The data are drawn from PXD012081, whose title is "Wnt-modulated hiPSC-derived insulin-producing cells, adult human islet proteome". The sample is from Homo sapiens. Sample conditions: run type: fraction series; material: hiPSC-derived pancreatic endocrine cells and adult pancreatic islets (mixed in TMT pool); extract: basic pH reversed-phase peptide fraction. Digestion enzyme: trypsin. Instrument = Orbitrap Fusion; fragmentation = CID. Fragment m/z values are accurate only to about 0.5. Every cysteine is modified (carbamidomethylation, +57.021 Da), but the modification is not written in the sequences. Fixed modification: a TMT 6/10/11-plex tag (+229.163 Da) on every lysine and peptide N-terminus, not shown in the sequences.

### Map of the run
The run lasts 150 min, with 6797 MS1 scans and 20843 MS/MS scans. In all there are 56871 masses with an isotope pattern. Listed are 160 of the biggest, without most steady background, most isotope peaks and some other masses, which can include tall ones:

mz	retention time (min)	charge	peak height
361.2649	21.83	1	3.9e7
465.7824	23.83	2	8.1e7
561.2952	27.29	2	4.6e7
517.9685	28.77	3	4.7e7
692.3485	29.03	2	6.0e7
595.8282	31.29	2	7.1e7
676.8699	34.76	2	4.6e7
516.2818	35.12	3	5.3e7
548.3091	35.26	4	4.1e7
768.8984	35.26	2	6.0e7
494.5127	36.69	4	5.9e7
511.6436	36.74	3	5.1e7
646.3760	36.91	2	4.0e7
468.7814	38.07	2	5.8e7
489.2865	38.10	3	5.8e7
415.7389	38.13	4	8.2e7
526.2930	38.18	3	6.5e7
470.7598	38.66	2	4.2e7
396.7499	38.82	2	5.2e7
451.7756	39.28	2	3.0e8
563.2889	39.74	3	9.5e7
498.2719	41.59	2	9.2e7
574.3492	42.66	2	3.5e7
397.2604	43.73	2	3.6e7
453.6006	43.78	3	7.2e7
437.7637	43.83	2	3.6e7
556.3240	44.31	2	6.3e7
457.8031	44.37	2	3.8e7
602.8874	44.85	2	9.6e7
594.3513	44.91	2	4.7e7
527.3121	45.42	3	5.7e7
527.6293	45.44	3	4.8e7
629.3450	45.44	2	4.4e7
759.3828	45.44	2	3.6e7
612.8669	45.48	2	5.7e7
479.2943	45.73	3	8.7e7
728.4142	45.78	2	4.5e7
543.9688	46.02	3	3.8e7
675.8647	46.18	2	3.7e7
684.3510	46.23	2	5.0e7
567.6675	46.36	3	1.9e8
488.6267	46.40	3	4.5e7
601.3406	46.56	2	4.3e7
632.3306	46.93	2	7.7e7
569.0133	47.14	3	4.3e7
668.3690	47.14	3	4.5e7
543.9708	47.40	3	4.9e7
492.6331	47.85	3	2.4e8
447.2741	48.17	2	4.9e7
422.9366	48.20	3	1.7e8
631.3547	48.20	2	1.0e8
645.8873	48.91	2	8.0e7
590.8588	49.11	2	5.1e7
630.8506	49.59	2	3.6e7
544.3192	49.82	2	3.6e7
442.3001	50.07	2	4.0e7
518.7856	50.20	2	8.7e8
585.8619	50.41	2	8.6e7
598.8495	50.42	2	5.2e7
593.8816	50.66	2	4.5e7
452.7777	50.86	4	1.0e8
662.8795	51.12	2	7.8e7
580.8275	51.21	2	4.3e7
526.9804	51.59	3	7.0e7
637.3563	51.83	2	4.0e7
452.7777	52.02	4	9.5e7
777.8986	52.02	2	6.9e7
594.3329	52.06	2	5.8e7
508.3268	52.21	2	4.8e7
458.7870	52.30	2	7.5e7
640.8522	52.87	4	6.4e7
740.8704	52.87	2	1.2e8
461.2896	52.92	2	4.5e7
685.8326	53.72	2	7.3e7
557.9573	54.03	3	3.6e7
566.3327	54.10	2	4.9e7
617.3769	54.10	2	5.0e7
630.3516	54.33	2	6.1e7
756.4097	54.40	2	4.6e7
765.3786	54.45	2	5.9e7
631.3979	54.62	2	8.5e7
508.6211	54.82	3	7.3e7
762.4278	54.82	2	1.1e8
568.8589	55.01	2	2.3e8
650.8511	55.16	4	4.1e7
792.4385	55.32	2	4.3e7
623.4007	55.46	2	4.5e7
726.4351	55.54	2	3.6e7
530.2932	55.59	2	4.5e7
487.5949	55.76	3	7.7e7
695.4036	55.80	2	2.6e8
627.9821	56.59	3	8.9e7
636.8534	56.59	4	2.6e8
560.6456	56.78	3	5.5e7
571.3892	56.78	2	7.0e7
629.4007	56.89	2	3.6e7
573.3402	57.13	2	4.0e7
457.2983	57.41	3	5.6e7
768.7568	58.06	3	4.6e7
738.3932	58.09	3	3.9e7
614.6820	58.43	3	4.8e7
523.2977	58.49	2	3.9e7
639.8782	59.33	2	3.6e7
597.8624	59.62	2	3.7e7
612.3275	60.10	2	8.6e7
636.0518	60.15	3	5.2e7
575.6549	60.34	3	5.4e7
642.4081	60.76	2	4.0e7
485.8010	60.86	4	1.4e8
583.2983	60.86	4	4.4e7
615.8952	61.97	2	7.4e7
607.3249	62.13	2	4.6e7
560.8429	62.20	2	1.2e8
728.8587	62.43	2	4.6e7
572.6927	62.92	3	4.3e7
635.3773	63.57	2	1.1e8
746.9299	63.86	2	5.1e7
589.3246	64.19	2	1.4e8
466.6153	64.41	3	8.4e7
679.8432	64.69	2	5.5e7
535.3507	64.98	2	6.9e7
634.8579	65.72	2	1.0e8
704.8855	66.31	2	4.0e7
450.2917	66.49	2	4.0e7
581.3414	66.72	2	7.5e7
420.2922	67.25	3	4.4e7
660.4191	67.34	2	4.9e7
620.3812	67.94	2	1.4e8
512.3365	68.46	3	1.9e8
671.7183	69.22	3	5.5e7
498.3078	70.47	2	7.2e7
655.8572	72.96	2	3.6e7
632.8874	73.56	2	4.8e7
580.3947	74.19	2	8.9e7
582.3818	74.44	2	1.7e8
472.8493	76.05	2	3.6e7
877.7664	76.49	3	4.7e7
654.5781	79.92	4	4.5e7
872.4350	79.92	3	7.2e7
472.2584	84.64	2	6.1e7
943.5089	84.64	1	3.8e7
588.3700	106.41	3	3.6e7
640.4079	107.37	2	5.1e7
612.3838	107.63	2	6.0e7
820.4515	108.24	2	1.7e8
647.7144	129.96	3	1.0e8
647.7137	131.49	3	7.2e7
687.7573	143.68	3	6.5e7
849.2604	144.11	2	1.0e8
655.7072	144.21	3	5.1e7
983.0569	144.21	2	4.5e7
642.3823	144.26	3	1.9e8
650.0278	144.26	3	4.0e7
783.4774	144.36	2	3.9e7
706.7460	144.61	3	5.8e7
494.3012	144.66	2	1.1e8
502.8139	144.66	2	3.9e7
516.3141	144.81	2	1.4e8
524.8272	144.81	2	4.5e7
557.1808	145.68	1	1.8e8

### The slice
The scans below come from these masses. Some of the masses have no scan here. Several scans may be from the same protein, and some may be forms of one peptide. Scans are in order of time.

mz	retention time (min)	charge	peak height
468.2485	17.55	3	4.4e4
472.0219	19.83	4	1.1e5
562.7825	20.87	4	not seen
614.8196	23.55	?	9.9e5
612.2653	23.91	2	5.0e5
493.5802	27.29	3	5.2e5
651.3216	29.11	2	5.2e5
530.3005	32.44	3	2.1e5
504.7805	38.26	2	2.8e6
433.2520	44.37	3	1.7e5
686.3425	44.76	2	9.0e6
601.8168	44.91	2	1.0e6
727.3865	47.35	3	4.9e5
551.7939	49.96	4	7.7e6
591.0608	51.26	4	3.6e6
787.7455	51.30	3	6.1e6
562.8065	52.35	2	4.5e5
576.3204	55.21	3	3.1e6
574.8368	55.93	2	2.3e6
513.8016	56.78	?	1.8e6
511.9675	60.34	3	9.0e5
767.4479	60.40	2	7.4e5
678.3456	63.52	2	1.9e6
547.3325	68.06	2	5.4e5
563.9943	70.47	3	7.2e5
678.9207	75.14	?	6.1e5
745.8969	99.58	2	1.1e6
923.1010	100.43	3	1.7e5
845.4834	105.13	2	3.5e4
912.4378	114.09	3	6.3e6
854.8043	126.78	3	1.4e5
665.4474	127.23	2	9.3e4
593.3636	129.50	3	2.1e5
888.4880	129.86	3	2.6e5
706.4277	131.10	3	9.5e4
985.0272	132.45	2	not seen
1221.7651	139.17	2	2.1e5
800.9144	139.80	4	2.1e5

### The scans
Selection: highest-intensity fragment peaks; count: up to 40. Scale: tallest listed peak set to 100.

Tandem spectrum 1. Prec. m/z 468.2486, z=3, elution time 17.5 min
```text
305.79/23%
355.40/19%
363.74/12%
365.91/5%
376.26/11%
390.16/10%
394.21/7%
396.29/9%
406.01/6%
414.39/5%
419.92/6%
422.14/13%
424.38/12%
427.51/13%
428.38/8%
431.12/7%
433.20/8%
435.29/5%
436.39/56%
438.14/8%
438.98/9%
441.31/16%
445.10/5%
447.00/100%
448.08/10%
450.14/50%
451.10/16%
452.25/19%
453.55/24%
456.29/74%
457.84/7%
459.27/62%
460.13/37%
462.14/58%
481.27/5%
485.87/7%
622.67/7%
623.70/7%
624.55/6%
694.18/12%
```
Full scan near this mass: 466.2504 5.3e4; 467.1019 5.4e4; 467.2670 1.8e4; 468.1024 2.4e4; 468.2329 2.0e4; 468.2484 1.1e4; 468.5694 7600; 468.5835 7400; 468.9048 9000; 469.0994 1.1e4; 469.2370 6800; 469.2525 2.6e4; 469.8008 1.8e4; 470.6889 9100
Interpreted peaks:
  305.79 b3^2
  355.40 b4^2
  694.18 y6
  481.27 b2
ID: NHEVSM(ox)TALR
Confidence: 0.85
Other candidates: n/a

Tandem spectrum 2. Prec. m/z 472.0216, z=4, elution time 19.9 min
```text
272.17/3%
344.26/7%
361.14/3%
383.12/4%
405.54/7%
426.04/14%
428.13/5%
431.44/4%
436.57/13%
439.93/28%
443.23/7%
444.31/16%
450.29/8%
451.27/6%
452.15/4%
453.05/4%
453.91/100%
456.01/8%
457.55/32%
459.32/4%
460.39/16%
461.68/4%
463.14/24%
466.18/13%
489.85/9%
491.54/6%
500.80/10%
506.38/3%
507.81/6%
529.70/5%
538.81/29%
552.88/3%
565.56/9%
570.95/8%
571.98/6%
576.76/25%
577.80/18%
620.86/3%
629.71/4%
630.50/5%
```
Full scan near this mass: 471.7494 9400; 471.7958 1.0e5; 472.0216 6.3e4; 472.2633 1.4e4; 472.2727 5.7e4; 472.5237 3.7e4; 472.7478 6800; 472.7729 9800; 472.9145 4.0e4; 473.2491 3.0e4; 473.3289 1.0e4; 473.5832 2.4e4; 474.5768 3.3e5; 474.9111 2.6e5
Interpreted peaks:
  538.81 b9^3
  463.14 y9^3
  436.57 y5^2
  565.56 y7^2
  272.17 y2
ID: RLQEEEQKNPR
Confidence: 0.99
Other candidates: n/a

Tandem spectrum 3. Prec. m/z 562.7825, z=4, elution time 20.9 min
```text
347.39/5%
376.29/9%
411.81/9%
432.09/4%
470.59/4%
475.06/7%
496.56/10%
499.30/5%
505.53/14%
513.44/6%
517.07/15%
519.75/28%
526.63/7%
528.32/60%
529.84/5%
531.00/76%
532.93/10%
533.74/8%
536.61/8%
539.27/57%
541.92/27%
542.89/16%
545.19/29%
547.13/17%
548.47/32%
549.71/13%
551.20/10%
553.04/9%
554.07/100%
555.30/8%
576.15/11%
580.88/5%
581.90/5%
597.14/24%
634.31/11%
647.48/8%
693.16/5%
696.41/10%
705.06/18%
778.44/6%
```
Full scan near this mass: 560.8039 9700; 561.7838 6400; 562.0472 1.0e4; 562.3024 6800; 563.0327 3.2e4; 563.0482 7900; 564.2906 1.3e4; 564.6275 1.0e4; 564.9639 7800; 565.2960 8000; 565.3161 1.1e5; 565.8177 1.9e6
Interpreted peaks:
  548.47 y10^3
  519.75 b7-H2O^2 or y9^3
  597.14 y6^2
  705.06 y8^2
  505.53 y2
  634.31 y3
  496.56 y4^2
  376.29 y1
  647.48 y7^2
  778.44 y9^2
  693.16 b4
ID: M(ox)NDSM(ox)DTSNKEEK
Confidence: 0.99
Other candidates: n/a

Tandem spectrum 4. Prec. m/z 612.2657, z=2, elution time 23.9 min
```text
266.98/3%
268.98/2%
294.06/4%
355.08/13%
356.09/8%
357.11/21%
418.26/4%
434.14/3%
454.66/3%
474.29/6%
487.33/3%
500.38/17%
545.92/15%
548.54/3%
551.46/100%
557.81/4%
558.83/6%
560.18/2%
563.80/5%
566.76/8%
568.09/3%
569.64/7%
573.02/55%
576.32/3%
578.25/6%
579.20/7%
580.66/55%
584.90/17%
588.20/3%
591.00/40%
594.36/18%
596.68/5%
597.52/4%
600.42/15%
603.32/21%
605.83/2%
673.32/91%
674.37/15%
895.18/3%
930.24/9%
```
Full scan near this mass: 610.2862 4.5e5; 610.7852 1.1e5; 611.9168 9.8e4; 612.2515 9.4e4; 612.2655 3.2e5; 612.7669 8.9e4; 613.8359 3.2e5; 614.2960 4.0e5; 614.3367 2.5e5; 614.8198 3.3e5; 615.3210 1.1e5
Interpreted peaks:
  551.46 y4
  673.32 b5
  603.32 precursor-H2O^2
  674.37 b5 M+1
  930.24 b7
  294.06 y2
  895.18 y8
  487.33 b3
ID: VGTGEPCCD
Confidence: 0.95
Other candidates: n/a

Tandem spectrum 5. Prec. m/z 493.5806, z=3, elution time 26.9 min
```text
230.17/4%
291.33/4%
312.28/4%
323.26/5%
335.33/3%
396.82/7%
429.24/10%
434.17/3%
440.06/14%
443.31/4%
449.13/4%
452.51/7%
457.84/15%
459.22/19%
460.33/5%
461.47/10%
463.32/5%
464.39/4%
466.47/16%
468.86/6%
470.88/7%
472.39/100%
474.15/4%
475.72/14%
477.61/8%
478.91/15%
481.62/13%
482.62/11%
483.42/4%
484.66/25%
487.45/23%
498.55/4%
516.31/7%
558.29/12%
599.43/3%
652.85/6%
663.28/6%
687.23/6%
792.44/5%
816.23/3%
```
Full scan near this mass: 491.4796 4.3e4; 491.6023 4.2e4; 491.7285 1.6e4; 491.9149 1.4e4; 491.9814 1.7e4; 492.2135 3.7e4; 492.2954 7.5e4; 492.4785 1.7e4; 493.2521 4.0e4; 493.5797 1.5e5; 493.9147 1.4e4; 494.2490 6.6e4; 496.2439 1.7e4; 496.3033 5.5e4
Interpreted peaks:
  487.45 precursor-H2O^3
  459.22 y3
  558.29 y4
  461.47 b6^2
  429.24 b2
  396.82 b5^2
  516.31 b3
  663.28 b4
  652.85 b9^2
  460.33 y3 M+1
  792.44 b5
  312.28 y2
ID: QASM(ox)EEVFHR
Confidence: 0.99
Other candidates: n/a

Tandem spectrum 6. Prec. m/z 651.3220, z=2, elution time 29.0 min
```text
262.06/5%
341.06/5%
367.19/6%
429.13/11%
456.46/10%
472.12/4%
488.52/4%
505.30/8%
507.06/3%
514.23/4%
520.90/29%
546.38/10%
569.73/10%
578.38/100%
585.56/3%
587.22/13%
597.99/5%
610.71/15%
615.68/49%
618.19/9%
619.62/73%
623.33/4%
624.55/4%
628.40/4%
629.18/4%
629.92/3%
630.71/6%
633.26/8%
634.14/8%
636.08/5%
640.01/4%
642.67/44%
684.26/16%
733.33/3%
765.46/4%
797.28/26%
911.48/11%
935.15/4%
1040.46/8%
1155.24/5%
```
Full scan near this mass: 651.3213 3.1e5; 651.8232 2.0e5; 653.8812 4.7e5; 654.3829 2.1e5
Interpreted peaks:
  578.38 b8^2
  642.67 precursor-H2O^2
  520.90 b7^2
  797.28 b5
  684.26 b4
  911.48 b6
  456.46 b6^2
  618.19 y5
  1040.46 b7
  505.30 y4
  367.19 b1
  262.06 y2
  514.23 b2
ID: HM(ox)GILNEDQ
Confidence: 0.99
Other candidates: n/a

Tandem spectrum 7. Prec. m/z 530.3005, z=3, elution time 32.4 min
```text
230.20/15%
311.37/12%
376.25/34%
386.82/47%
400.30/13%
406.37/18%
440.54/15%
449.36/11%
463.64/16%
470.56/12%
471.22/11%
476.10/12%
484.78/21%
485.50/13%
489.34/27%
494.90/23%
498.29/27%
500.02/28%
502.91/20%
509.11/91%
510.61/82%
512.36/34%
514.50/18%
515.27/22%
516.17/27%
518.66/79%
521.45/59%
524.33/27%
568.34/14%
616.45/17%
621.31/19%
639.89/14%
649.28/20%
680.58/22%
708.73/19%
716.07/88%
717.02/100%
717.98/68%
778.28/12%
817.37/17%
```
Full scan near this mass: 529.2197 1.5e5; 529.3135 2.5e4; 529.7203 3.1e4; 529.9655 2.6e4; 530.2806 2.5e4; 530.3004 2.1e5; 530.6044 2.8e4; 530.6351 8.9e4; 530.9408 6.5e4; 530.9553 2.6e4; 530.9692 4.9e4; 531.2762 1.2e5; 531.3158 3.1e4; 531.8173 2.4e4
Interpreted peaks:
  376.25 y1
  489.34 y2
  524.33 precursor-H2O^3
  649.28 y3
  502.91 y6^2
  406.37 b5^2
  568.34 b3-NH3
  778.28 y4
  471.22 b6^2 or y2-H2O
ID: AQRPEECLK
Confidence: 0.90
Other candidates: n/a

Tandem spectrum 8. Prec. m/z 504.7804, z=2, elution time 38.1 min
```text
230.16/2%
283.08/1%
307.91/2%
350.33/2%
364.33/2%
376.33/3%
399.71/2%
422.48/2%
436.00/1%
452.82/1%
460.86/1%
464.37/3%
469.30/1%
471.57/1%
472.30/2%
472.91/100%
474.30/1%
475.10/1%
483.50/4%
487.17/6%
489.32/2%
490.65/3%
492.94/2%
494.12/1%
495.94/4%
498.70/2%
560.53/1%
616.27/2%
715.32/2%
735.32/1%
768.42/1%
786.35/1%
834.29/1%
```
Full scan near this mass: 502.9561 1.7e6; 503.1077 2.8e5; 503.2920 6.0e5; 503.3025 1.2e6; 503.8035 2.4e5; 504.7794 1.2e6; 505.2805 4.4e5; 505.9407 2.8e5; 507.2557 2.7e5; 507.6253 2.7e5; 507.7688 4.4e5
Interpreted peaks:
  495.94 precursor-H2O^2
ID: VAGM(ox)MVR
Confidence: 0.45
Other candidates: VAGMM(ox)VR - 0.45
Positional isomers that this scan does not fully resolve.

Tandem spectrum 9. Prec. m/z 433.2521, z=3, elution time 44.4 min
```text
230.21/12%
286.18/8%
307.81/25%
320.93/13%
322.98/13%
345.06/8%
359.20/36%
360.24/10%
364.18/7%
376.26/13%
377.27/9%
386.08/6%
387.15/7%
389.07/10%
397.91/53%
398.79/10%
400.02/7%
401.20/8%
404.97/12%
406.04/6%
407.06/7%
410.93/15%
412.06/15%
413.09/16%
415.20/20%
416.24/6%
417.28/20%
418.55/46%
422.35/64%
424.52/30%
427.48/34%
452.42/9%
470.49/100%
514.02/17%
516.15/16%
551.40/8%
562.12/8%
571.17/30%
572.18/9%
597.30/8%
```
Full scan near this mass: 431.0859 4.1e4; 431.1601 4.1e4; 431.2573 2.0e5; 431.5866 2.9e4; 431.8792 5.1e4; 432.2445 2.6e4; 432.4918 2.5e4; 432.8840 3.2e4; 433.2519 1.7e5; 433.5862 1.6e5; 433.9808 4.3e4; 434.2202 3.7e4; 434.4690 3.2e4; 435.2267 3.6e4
Interpreted peaks:
  470.49 b6^2
  359.20 y3
  427.48 precursor-H2O^3
  571.17 y5
  307.81 b3^2
  514.02 b7^2
  413.09 b5^2
  360.24 y3 M+1
  572.18 y5 M+1
  597.30 b3-NH3
  286.18 y5^2
  364.18 b4^2
  386.08 b1
ID: RVELPDSPR
Confidence: 0.98
Other candidates: n/a

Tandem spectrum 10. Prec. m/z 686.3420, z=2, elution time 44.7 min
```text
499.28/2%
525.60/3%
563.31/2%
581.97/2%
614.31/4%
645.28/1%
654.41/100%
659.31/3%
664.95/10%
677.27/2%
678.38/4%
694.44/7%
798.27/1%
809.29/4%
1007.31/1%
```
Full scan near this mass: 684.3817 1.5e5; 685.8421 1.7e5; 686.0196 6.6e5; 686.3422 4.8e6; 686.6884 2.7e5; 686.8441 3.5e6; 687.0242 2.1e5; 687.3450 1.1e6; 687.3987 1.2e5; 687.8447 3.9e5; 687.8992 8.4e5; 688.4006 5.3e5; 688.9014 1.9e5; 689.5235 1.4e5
Interpreted peaks:
  694.44 y6
  809.29 y7
  678.38 b4
  563.31 b3
ID: AM(ox)DDYSVIGR
Confidence: 0.60
Other candidates: n/a

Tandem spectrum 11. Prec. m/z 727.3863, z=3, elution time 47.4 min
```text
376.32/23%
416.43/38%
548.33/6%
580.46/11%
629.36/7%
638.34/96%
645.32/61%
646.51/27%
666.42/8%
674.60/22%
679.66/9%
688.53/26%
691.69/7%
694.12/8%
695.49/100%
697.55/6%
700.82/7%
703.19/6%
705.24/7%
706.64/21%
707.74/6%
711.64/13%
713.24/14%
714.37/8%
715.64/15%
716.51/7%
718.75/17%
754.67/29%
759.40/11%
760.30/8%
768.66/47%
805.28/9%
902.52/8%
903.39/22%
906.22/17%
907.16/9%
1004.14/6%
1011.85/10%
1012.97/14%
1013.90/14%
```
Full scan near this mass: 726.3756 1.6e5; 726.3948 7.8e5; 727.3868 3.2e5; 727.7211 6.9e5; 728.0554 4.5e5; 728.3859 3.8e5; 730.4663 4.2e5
Interpreted peaks:
  638.34 b7^2
  645.32 y4
  768.66 b9^2
  416.43 b3^2
  646.51 y4 M+1
  688.53 b8^2 or a2
  376.32 y1
  903.39 b12^2
  906.22 y6
  759.40 b9-H2O^2
  580.46 b6^2
  907.16 y6 M+1
  805.28 y5
  666.42 y10-H2O^2
  548.33 y3
ID: KEDLSQDTCPGDK
Confidence: 0.99
Other candidates: n/a

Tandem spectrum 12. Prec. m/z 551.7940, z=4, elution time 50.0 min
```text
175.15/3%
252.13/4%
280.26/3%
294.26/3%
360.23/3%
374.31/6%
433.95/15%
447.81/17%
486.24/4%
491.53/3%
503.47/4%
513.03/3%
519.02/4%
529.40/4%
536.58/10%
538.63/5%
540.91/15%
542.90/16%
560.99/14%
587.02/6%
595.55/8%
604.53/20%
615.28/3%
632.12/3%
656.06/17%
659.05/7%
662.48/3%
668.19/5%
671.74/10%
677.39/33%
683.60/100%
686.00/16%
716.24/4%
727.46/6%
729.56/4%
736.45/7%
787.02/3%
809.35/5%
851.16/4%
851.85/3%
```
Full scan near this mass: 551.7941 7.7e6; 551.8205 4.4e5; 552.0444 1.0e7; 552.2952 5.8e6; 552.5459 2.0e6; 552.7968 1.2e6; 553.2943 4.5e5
Interpreted peaks:
  604.53 b6^2
  447.81 b3^2
  656.06 y11^2
  542.90 y9^2
  686.00 b7^2
  560.99 b5^2
  736.45 b8^2
  374.31 b2^2
  809.35 y13^2
  503.47 y4
  486.24 y4-NH3
  175.15 y1
  787.02 b9^2
  615.28 y5-NH3
  294.26 b1^2
ID: KCFPESYTTEATRR
Confidence: 0.99
Other candidates: n/a

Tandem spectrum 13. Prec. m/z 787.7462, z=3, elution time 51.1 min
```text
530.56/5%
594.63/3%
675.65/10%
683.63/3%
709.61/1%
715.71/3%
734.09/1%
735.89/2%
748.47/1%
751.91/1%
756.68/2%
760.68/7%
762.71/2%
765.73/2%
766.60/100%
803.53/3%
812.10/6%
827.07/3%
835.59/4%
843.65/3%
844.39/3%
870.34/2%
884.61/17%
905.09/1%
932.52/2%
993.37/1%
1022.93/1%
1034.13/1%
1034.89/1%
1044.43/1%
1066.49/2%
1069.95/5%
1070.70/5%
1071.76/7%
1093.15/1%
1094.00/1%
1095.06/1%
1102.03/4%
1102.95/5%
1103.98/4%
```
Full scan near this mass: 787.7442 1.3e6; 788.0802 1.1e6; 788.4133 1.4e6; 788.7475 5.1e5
Interpreted peaks:
  884.61 b12^2
  675.65 b5
  827.07 b11^2
  803.53 b6
  715.71 y8^2
  594.63 y3
  844.39 y10^2
  932.52 b7
ID: SATADQEFSKEDM(ox)AK
Confidence: 0.99
Other candidates: n/a

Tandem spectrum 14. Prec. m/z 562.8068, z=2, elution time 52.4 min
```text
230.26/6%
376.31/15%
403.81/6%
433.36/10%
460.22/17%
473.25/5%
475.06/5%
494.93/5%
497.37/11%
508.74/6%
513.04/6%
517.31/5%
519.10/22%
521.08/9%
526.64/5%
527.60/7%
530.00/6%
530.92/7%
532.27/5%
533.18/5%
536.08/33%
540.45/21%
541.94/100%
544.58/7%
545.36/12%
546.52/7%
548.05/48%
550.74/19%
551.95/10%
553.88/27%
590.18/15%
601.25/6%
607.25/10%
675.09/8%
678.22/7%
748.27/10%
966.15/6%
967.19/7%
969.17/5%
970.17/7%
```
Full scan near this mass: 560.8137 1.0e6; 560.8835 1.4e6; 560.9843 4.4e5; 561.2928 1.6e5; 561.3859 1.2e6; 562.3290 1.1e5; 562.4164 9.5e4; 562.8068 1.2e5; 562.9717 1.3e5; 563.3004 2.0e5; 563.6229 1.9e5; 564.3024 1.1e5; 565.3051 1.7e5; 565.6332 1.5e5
Interpreted peaks:
  553.88 precursor-H2O^2
  519.10 b3 or y4
  748.27 y7
ID: M(ox)AASRSTR
Confidence: 0.30
Other candidates: n/a

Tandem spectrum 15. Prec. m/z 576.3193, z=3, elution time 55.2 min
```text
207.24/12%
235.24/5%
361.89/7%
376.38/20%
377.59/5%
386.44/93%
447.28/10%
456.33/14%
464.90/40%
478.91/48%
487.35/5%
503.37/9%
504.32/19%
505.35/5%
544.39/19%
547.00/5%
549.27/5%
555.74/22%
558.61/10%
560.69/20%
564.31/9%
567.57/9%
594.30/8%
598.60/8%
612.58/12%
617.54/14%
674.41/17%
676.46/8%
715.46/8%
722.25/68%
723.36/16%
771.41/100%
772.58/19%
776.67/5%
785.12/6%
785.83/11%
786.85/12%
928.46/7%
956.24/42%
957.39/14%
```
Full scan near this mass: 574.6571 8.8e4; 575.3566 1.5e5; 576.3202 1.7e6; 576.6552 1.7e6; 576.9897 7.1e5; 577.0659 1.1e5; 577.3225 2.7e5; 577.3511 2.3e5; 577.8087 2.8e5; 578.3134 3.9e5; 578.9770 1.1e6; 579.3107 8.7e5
Interpreted peaks:
  771.41 y5
  386.44 y5^2
  722.25 b4
  478.91 b6^2
  956.24 b6
  555.74 b8^2
  376.38 y1
  504.32 y2
  772.58 y5 M+1
  674.41 y4
  723.36 b4 M+1
  957.39 b6 M+1
  617.54 y3
  612.58 b9^2
  447.28 b2
  503.37 y7^2
  567.57 y8^2
  676.46 b10^2
  594.30 b3
  487.35 y2-NH3
  547.00 b8-H2O^2
  505.35 y2 M+1
ID: GCFQPHPGLQK
Confidence: 0.99
Other candidates: n/a

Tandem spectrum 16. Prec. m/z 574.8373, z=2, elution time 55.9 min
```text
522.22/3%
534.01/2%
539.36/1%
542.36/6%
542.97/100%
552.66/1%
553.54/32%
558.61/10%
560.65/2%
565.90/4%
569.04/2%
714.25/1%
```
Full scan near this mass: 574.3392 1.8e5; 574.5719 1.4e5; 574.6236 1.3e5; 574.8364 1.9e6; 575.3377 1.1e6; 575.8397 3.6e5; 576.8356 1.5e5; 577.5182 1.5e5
Interpreted peaks:
  558.61 b4
  565.90 precursor-H2O^2
ID: TGGIVM(ox)LGR
Confidence: 0.60
Other candidates: n/a

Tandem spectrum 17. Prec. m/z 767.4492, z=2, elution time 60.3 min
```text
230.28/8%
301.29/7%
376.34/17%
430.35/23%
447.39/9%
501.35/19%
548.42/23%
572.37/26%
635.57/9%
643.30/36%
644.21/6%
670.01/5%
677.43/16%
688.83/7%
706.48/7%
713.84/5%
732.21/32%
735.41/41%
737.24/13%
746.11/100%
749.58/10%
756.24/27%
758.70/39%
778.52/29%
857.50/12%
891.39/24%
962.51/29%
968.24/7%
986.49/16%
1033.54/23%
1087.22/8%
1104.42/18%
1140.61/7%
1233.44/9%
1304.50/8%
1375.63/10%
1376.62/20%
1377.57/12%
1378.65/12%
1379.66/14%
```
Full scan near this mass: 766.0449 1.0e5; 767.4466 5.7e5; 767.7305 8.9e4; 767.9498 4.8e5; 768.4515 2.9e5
Interpreted peaks:
  758.70 precursor-H2O^2
  643.30 b5
  962.51 y7
  778.52 y5
  756.24 b6
  572.37 b4
  891.39 y6
  548.42 y3
  430.35 b2 or y2-NH3
  1033.54 y8
  501.35 b3
  1104.42 y9
  376.34 y1
  677.43 y4
  986.49 b8
  857.50 b7
  447.39 y2
  1233.44 y10
  1140.61 b10-H2O
  301.29 b1
  644.21 b5 M+1
ID: AEAAALTETAK
Confidence: 0.99
Other candidates: n/a

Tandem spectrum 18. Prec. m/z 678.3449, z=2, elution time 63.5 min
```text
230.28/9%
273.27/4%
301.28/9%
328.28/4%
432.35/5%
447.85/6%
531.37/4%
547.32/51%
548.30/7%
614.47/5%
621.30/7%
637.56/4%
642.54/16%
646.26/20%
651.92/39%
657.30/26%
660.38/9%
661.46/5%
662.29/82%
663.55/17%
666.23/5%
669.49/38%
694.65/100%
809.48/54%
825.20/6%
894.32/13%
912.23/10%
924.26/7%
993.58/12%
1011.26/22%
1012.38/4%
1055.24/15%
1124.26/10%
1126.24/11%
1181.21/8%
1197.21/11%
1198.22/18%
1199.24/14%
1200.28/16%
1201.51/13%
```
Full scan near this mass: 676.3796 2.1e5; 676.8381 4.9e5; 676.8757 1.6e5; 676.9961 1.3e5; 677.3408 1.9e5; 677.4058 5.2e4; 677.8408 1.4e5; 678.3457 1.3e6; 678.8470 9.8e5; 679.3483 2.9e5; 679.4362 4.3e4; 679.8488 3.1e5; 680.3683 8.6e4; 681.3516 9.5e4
Interpreted peaks:
  694.65 y6
  662.29 b4
  809.48 y7
  547.32 b3
  669.49 precursor-H2O^2
  1011.26 b7
  1055.24 y9
  894.32 b6-H2O
  993.58 b7-H2O
  912.23 b6
  301.28 b1
  924.26 y8
  548.30 b3 M+1
  825.20 b5
  432.35 b2
  273.27 a1
  1012.38 b7 M+1
  531.37 y5
  328.28 y3-NH3
ID: AMDDYSVIGR
Confidence: 0.99
Other candidates: n/a

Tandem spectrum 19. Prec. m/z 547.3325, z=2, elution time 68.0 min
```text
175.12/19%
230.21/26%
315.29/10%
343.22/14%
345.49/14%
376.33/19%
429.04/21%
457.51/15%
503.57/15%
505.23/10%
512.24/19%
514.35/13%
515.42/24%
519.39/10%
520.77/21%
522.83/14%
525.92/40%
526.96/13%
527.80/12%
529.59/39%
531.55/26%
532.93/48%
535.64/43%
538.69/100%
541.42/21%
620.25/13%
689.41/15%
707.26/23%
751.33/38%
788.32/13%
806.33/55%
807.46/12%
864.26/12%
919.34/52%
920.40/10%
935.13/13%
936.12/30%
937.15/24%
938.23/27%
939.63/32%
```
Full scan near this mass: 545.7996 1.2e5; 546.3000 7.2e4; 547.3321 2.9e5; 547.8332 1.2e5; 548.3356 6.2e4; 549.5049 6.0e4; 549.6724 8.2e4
Interpreted peaks:
  538.69 precursor-H2O^2
  806.33 b5
  919.34 b6
  751.33 y6
  707.26 b4
  429.04 a2
  376.33 y6^2
  175.12 y1
  689.41 b4-H2O
  343.22 b1
  788.32 b5-H2O
  620.25 b3
  807.46 b5 M+1
  920.40 b6 M+1
  315.29 a1
ID: INYSVLR
Confidence: 0.99
Other candidates: n/a

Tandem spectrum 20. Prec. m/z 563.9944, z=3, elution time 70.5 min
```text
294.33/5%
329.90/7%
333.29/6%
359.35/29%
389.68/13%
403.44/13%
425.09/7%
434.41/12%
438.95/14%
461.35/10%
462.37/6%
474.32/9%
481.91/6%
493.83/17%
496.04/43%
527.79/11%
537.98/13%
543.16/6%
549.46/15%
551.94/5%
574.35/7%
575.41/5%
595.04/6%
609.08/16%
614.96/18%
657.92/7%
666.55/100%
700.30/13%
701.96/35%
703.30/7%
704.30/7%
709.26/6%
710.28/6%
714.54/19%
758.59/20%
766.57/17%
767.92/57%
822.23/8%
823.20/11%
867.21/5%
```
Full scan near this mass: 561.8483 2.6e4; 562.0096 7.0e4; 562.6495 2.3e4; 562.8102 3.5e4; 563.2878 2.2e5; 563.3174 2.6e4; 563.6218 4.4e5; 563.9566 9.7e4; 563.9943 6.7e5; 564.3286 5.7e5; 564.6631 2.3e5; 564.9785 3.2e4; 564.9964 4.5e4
Interpreted peaks:
  666.55 b8^2
  496.04 b5^2
  701.96 b9^2
  359.35 y3
  758.59 b10^2
  609.08 b7^2
  438.95 b4^2
  403.44 b3^2
  700.30 y6
  434.41 y8-H2O^2
  474.32 y4
  329.90 b2^2
ID: KAFANPEDALR
Confidence: 0.99
Other candidates: n/a

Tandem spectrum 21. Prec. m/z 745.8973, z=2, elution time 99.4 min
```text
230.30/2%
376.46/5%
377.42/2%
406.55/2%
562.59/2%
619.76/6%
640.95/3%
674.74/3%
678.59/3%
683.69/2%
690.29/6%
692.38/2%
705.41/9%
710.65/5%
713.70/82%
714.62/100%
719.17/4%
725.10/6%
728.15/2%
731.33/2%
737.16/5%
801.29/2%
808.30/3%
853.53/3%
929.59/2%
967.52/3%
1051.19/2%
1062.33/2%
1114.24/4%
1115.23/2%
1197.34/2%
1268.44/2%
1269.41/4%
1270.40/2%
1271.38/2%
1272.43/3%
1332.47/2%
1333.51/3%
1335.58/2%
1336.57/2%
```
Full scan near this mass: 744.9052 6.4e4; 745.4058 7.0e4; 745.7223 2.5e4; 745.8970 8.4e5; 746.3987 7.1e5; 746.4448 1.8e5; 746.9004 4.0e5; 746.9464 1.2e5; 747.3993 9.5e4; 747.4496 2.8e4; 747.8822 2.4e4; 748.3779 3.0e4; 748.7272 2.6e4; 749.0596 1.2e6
Interpreted peaks:
  690.29 y4
  376.46 y1
  967.52 y6
  853.53 y5
  562.59 y2
  801.29 b4
  929.59 b6
ID: M(ox)FNYAGWK
Confidence: 0.90
Other candidates: n/a

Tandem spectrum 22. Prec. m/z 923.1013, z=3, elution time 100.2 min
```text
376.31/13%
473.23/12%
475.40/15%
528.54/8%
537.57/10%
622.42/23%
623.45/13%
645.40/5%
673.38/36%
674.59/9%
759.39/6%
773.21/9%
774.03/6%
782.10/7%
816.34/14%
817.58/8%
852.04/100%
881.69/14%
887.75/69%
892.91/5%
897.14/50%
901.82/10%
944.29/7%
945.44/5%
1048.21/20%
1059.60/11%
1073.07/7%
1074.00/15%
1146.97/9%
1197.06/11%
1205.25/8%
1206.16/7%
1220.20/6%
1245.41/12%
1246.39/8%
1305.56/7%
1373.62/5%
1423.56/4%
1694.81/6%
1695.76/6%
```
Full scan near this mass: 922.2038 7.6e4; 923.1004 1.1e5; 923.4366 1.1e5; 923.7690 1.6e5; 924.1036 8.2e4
Interpreted peaks:
  887.75 y6
  673.38 b5
  622.42 y3
  1048.21 y16^2
  475.40 y2
  816.34 y5
  376.31 y1
  473.23 y7^2
  1245.41 y10
  537.57 y8^2
  773.21 y12-H2O^2 or y12-NH3^2
  1146.97 b19^2
  1246.39 y10 M+1
  782.10 y12^2
  1695.76 b13 M+1
  1220.20 y20^2
  1694.81 b13
  759.39 y4
  645.40 a5
  1423.56 b10
ID: VGTGEPCCDW(diox)VGDEGAGHFVK
Confidence: 0.90
Other candidates: n/a

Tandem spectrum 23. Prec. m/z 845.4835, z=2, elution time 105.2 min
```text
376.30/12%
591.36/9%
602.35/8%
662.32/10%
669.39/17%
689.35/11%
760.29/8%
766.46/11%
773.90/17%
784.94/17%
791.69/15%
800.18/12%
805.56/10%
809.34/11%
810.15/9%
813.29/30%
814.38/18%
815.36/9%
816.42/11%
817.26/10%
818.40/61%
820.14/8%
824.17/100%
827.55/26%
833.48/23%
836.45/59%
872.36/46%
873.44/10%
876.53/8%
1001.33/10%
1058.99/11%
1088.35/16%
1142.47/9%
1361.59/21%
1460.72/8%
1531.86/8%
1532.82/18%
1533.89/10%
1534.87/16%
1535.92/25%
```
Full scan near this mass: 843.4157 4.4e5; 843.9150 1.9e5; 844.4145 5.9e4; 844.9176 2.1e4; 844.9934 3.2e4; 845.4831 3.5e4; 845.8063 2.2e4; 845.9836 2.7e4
Interpreted peaks:
  818.40 b5
  836.45 precursor-H2O^2
  872.36 y6
  1361.59 y10
  1088.35 y8
  800.18 b5-H2O
  376.30 y1
  689.35 b4
  1001.33 y7
  662.32 y4
  873.44 y6 M+1
  591.36 y3
  602.35 b3
ID: VSWSEPLANTK
Confidence: 0.99
Other candidates: n/a

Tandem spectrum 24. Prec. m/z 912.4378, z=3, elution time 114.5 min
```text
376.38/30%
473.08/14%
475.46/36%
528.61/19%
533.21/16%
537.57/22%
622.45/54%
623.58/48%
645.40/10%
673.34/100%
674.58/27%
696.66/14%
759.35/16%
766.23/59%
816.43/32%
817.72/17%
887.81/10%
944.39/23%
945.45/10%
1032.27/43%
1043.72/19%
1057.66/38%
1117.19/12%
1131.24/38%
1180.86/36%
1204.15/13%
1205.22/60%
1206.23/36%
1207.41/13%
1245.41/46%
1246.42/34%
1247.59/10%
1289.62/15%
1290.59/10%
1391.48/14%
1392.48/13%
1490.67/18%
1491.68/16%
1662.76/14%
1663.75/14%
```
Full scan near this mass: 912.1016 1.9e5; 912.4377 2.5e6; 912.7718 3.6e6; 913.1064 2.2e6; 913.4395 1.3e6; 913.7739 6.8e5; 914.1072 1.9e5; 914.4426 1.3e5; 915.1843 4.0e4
Against scan 22, the neutral mass is about 31.99 Da lighter. The peaks in common include scan 22's y1, y2, y3, y4, y5, y7^2, y8^2 and y10. Moved by the same mass, divided by the ion's charge: that scan's b10 to 1391.48, b13 to 1662.76, b19^2 to 1131.24, y12^2 to 766.23, y16^2 to 1032.27.
Interpreted peaks:
  673.34 b5
  766.23 y12^2
  622.45 y3
  1245.41 y10
  1032.27 y16^2
  1057.66 b18^2
  1131.24 b19^2
  475.46 y2
  1180.86 b20^2
  1246.42 y10 M+1
  816.43 y5
  376.38 y1
  944.39 y7
  537.57 y8^2
  1490.67 b11
  759.35 y4
  1491.68 b11 M+1
  1662.76 b13
  473.08 y7^2
  1663.75 b13 M+1
  696.66 b10^2
  1391.48 b10
  1204.15 y20^2
  1392.48 b10 M+1
  945.45 y7 M+1
  645.40 a5
ID: VGTGEPCCDWVGDEGAGHFVK
Confidence: 0.99
Other candidates: n/a

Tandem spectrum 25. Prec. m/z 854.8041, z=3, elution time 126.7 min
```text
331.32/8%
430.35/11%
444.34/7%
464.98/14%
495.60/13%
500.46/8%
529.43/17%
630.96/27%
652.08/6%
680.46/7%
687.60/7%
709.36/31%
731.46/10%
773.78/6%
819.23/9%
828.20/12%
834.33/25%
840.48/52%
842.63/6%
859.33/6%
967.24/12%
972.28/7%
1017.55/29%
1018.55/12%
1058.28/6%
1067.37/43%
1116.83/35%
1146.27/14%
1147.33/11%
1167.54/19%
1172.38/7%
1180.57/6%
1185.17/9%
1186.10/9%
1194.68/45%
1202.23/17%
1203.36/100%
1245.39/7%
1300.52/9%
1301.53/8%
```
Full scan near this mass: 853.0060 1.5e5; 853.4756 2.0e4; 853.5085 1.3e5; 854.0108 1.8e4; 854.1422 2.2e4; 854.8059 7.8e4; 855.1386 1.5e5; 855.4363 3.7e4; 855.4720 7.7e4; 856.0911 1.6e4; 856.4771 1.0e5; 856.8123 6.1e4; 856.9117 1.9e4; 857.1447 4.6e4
Interpreted peaks:
  1194.68 b21^2
  1067.37 y20^2
  1116.83 y21^2 or b20^2
  709.36 y13^2
  1017.55 b8 or y19^2
  630.96 y11^2
  529.43 b3
  495.60 y8^2
  967.24 y18^2
  430.35 b2
  731.46 b5
  1186.10 b21-NH3^2 or b21-H2O^2
  687.60 b12^2
  444.34 y3
  859.33 b6
  652.08 b11^2
  773.78 y14^2
  1058.28 y20-H2O^2
  842.63 b6-NH3
ID: TVVTTQSAEVGAAETTLTELRR
Confidence: 0.99
Other candidates: n/a

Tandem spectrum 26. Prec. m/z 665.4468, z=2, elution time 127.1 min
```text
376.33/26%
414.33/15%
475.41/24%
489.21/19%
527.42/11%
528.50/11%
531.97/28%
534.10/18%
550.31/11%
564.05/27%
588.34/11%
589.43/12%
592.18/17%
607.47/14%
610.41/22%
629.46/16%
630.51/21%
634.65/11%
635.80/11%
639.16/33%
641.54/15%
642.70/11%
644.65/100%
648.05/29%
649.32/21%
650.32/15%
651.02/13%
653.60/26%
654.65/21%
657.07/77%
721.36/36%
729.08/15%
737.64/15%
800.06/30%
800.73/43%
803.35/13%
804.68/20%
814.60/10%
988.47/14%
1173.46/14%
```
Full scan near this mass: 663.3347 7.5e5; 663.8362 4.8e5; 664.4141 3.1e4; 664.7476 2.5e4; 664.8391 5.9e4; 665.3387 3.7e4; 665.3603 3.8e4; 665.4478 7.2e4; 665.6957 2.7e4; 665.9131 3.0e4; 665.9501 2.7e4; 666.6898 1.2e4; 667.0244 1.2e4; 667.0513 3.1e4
Interpreted peaks:
  376.33 y1
  489.21 y2
  414.33 b2
  641.54 b4
  803.35 y5
  527.42 b3
  588.34 y3
ID: ALINTVLK
Confidence: 0.99
Other candidates: n/a

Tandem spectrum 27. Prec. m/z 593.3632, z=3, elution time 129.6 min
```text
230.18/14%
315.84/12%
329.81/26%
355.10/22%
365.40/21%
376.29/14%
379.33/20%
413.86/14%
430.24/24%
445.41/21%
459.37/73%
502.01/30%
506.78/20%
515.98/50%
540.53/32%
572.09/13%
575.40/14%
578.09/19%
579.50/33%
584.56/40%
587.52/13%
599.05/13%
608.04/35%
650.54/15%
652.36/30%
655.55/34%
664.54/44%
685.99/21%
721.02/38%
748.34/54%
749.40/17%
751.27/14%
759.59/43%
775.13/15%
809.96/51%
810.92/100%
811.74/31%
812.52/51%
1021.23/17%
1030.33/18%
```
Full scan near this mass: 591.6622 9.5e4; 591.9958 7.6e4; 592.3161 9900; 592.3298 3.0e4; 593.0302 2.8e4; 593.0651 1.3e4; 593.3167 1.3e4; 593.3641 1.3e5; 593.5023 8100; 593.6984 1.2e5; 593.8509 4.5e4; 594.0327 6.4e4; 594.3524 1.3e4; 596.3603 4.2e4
Interpreted peaks:
  459.37 b4^2
  748.34 y6
  515.98 b5^2
  664.54 b8^2
  721.02 b9^2
  608.04 b7^2
  655.55 b8-H2O^2
  329.81 b2^2
  506.78 b5-H2O^2
  379.33 b3^2
  749.40 y6 M+1
  599.05 b7-H2O^2
ID: KAVCLPSILYR
Confidence: 0.99
Other candidates: n/a

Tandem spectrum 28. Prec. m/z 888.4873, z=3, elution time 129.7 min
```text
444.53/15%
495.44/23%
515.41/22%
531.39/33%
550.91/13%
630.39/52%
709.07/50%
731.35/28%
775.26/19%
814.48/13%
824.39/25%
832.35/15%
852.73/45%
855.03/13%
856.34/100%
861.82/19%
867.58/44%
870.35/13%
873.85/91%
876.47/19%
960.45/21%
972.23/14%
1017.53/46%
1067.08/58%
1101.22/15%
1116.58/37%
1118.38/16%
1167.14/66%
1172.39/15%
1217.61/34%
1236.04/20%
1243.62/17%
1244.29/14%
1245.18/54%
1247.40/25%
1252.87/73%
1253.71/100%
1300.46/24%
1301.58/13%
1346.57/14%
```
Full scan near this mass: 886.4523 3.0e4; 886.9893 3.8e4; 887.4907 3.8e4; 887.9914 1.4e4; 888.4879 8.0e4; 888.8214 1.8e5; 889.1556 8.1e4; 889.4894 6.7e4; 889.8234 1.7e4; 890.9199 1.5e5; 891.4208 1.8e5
Relative to scan 25, this peptide measures about 101.05 Da heavier. Shared peaks include scan 25's y8^2, y13^2 and y20^2. Moved by the same mass, divided by the ion's charge: that scan's b2 to 531.39 (b3 here), b3 to 630.39 (b4 here), b5 to 832.35 (b6 here), b6 to 960.45 (b7 here), b21^2 to 1245.18 (b22^2 here).
Interpreted peaks:
  1167.14 y22^2 or b21^2
  1067.08 y20^2
  1245.18 b22^2
  630.39 b4
  709.07 y13^2
  1017.53 y19^2
  852.73 y16^2
  1116.58 y21^2
  531.39 b3
  731.35 b5
  1247.40 b10
  495.44 y8^2
  960.45 b7
  1236.04 b22-H2O^2
  1243.62 y11-NH3
  1118.38 y9 or b9
  832.35 b6
  1346.57 b11
  870.35 y7-H2O
  814.48 b6-H2O
ID: TTVVTTQSAEVGAAETTLTELRR
Confidence: 0.99
Other candidates: n/a

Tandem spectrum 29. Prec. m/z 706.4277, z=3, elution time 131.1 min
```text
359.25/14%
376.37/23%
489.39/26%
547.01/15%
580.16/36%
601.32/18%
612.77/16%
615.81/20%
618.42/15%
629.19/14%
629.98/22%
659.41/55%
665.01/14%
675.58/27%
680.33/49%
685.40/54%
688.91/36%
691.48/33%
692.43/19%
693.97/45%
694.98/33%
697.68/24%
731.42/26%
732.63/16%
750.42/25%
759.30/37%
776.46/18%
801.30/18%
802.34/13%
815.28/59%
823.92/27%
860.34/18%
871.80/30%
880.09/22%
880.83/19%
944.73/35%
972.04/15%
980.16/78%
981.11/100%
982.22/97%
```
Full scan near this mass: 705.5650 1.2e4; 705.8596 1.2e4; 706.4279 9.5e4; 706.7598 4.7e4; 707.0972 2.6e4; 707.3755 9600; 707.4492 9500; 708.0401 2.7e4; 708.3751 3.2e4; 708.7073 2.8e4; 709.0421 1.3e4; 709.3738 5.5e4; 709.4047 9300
Interpreted peaks:
  815.28 b10^2
  659.41 y7^2
  693.97 b8^2
  759.30 y9^2
  580.16 b6^2
  871.80 b11^2
  823.92 y10^2
  489.39 y2
  731.42 y4
  376.37 y1
  880.09 y11^2
  801.30 b5
  601.32 b3
  860.34 y5
  618.42 y3
  359.25 b1
ID: EIEAEKVELELK
Confidence: 0.99
Other candidates: n/a

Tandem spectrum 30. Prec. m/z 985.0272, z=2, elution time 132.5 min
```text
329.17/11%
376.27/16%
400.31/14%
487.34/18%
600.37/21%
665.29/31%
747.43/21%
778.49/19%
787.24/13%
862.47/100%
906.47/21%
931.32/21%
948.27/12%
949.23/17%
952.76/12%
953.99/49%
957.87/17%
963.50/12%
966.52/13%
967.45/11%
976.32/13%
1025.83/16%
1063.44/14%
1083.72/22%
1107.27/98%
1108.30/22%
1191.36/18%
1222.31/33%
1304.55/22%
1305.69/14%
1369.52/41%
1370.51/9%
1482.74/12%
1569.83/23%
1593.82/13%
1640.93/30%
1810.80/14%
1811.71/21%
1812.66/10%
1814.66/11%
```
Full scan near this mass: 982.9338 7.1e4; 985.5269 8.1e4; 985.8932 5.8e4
Interpreted peaks:
  862.47 b6
  1107.27 y7
  1369.52 y9
  1222.31 y8
  665.29 y3
  1640.93 y12
  1569.83 y11
  1108.30 y7 M+1
  1304.55 b10
  906.47 y5
  931.32 b7-H2O
  600.37 b4
  747.43 b5
  778.49 y4
  1191.36 b9
  487.34 b3
  376.27 y1
  400.31 b2
  1063.44 b8
  1305.69 b10 M+1
  976.32 precursor-H2O^2
  1593.82 b12
  1482.74 y10
  329.17 b1
  1370.51 y9 M+1
ID: VASLFDSNQICEK
Confidence: 0.99
Other candidates: n/a

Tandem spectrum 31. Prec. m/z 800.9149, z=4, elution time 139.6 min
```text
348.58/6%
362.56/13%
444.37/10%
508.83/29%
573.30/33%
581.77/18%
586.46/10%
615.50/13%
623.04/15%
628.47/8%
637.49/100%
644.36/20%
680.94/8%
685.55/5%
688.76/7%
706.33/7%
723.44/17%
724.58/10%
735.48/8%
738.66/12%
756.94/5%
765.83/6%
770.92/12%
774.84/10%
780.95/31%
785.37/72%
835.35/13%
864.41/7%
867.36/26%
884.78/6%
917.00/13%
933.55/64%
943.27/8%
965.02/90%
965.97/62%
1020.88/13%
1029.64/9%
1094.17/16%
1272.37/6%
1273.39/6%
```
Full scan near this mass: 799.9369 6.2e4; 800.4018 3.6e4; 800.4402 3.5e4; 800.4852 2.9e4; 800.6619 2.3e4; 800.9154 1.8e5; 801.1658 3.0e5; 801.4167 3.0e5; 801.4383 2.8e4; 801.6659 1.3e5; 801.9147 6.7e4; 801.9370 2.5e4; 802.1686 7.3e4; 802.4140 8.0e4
Interpreted peaks:
  965.02 y14^2
  867.36 y12^2
  644.36 y3-NH3
  723.44 b4
  362.56 b4^2
  586.46 b3
  864.41 b12^2
  688.76 y9^2
  1272.37 b8
  685.55 b9^2
ID: VWAHYEEQPVEEVM(ox)PVLEEKER
Confidence: 0.90
Other candidates: n/a

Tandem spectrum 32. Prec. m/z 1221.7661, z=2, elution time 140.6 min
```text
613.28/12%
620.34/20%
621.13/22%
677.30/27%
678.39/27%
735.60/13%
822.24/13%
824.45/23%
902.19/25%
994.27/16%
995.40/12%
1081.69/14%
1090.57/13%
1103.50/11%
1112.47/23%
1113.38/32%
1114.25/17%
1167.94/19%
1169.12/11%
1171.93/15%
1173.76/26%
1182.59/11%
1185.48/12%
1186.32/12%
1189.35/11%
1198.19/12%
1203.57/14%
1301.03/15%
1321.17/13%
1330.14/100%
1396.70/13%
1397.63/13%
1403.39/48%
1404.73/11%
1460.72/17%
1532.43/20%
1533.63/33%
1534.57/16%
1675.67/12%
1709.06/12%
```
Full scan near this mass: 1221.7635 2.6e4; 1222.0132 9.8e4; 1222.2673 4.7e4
Interpreted peaks: no assignments
ID: not identified

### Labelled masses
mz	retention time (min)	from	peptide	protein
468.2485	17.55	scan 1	NHEVSM(ox)TALR	BRF1
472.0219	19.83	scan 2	RLQEEEQKNPR	VANGL2
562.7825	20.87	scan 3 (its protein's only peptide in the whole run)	M(ox)NDSM(ox)DTSNKEEK	RB1 (rests on one peptide)
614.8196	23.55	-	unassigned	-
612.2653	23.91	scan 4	VGTGEPCCD	PGD
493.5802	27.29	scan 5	QASM(ox)EEVFHR	MCF2L
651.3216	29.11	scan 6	HM(ox)GILNEDQ	YEATS2
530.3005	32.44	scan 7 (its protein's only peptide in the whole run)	AQRPEECLK	EME1 (rests on one peptide)
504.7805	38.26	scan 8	VAGM(ox)MVR (site uncertain)	DICER1
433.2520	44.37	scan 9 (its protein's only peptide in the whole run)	RVELPDSPR	AMBRA1 (rests on one peptide)
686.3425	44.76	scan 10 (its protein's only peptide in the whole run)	AM(ox)DDYSVIGR (uncertain)	EEFSEC, if the peptide is right (rests on one peptide)
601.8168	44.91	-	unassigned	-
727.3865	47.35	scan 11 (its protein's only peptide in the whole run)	KEDLSQDTCPGDK	ZNF264 (rests on one peptide)
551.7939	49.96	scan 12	KCFPESYTTEATRR	BLMH
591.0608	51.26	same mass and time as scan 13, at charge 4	SATADQEFSKEDM(ox)AK	PANK4
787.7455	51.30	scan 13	SATADQEFSKEDM(ox)AK	PANK4
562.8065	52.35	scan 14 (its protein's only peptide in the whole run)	M(ox)AASRSTR (only a guess)	ZZZ3, if the peptide is right (rests on one peptide)
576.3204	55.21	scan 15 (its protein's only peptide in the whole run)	GCFQPHPGLQK	SKI (rests on one peptide)
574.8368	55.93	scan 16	TGGIVM(ox)LGR (uncertain)	AACS, if the peptide is right
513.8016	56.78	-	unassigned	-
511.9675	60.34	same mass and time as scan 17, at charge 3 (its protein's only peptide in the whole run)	AEAAALTETAK	ABCC4 (rests on one peptide)
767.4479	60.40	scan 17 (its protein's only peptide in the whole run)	AEAAALTETAK	ABCC4 (rests on one peptide)
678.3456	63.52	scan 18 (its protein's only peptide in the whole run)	AMDDYSVIGR	EEFSEC (rests on one peptide)
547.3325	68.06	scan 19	INYSVLR	BRF1
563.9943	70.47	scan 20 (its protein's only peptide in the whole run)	KAFANPEDALR	PTGES (rests on one peptide)
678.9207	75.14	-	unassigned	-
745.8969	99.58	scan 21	M(ox)FNYAGWK	CERS2
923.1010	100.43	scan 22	VGTGEPCCDW(diox)VGDEGAGHFVK	PGD
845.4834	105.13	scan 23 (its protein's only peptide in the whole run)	VSWSEPLANTK	IGDCC3 (rests on one peptide)
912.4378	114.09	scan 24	VGTGEPCCDWVGDEGAGHFVK	PGD
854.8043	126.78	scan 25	TVVTTQSAEVGAAETTLTELRR	KRT18 (or a close relative)
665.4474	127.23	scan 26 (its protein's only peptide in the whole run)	ALINTVLK	ATP11A (rests on one peptide)
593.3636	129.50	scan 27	KAVCLPSILYR	DICER1
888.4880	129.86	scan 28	TTVVTTQSAEVGAAETTLTELRR	KRT18 (or a close relative)
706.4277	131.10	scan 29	EIEAEKVELELK	GOLGB1
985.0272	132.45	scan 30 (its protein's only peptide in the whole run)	VASLFDSNQICEK	EPM2AIP1 (rests on one peptide)
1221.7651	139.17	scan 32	unassigned	-
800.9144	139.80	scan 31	VWAHYEEQPVEEVM(ox)PVLEEKER	SND1

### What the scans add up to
- Scans 1 and 19: 2 peptides of Transcription factor IIIB 90 kDa subunit (BRF1, Q92994). These scans cover residues 200-209 and 538-544 of its 677 residues.
- Scans 4, 22 and 24: 2 peptides of 6-phosphogluconate dehydrogenase, decarboxylating (PGD, P52209). These scans cover residues 164-184 of its 483 residues.
- Scans 8 and 27: 2 peptides of Endoribonuclease Dicer (DICER1, Q9UPY3). These scans cover residues 321-327 and 1050-1060 of its 1922 residues.
- Scans 25 and 28: 2 peptides of Keratin, type I cytoskeletal 18 (KRT18, P05783). These scans cover residues 279-301 of its 430 residues.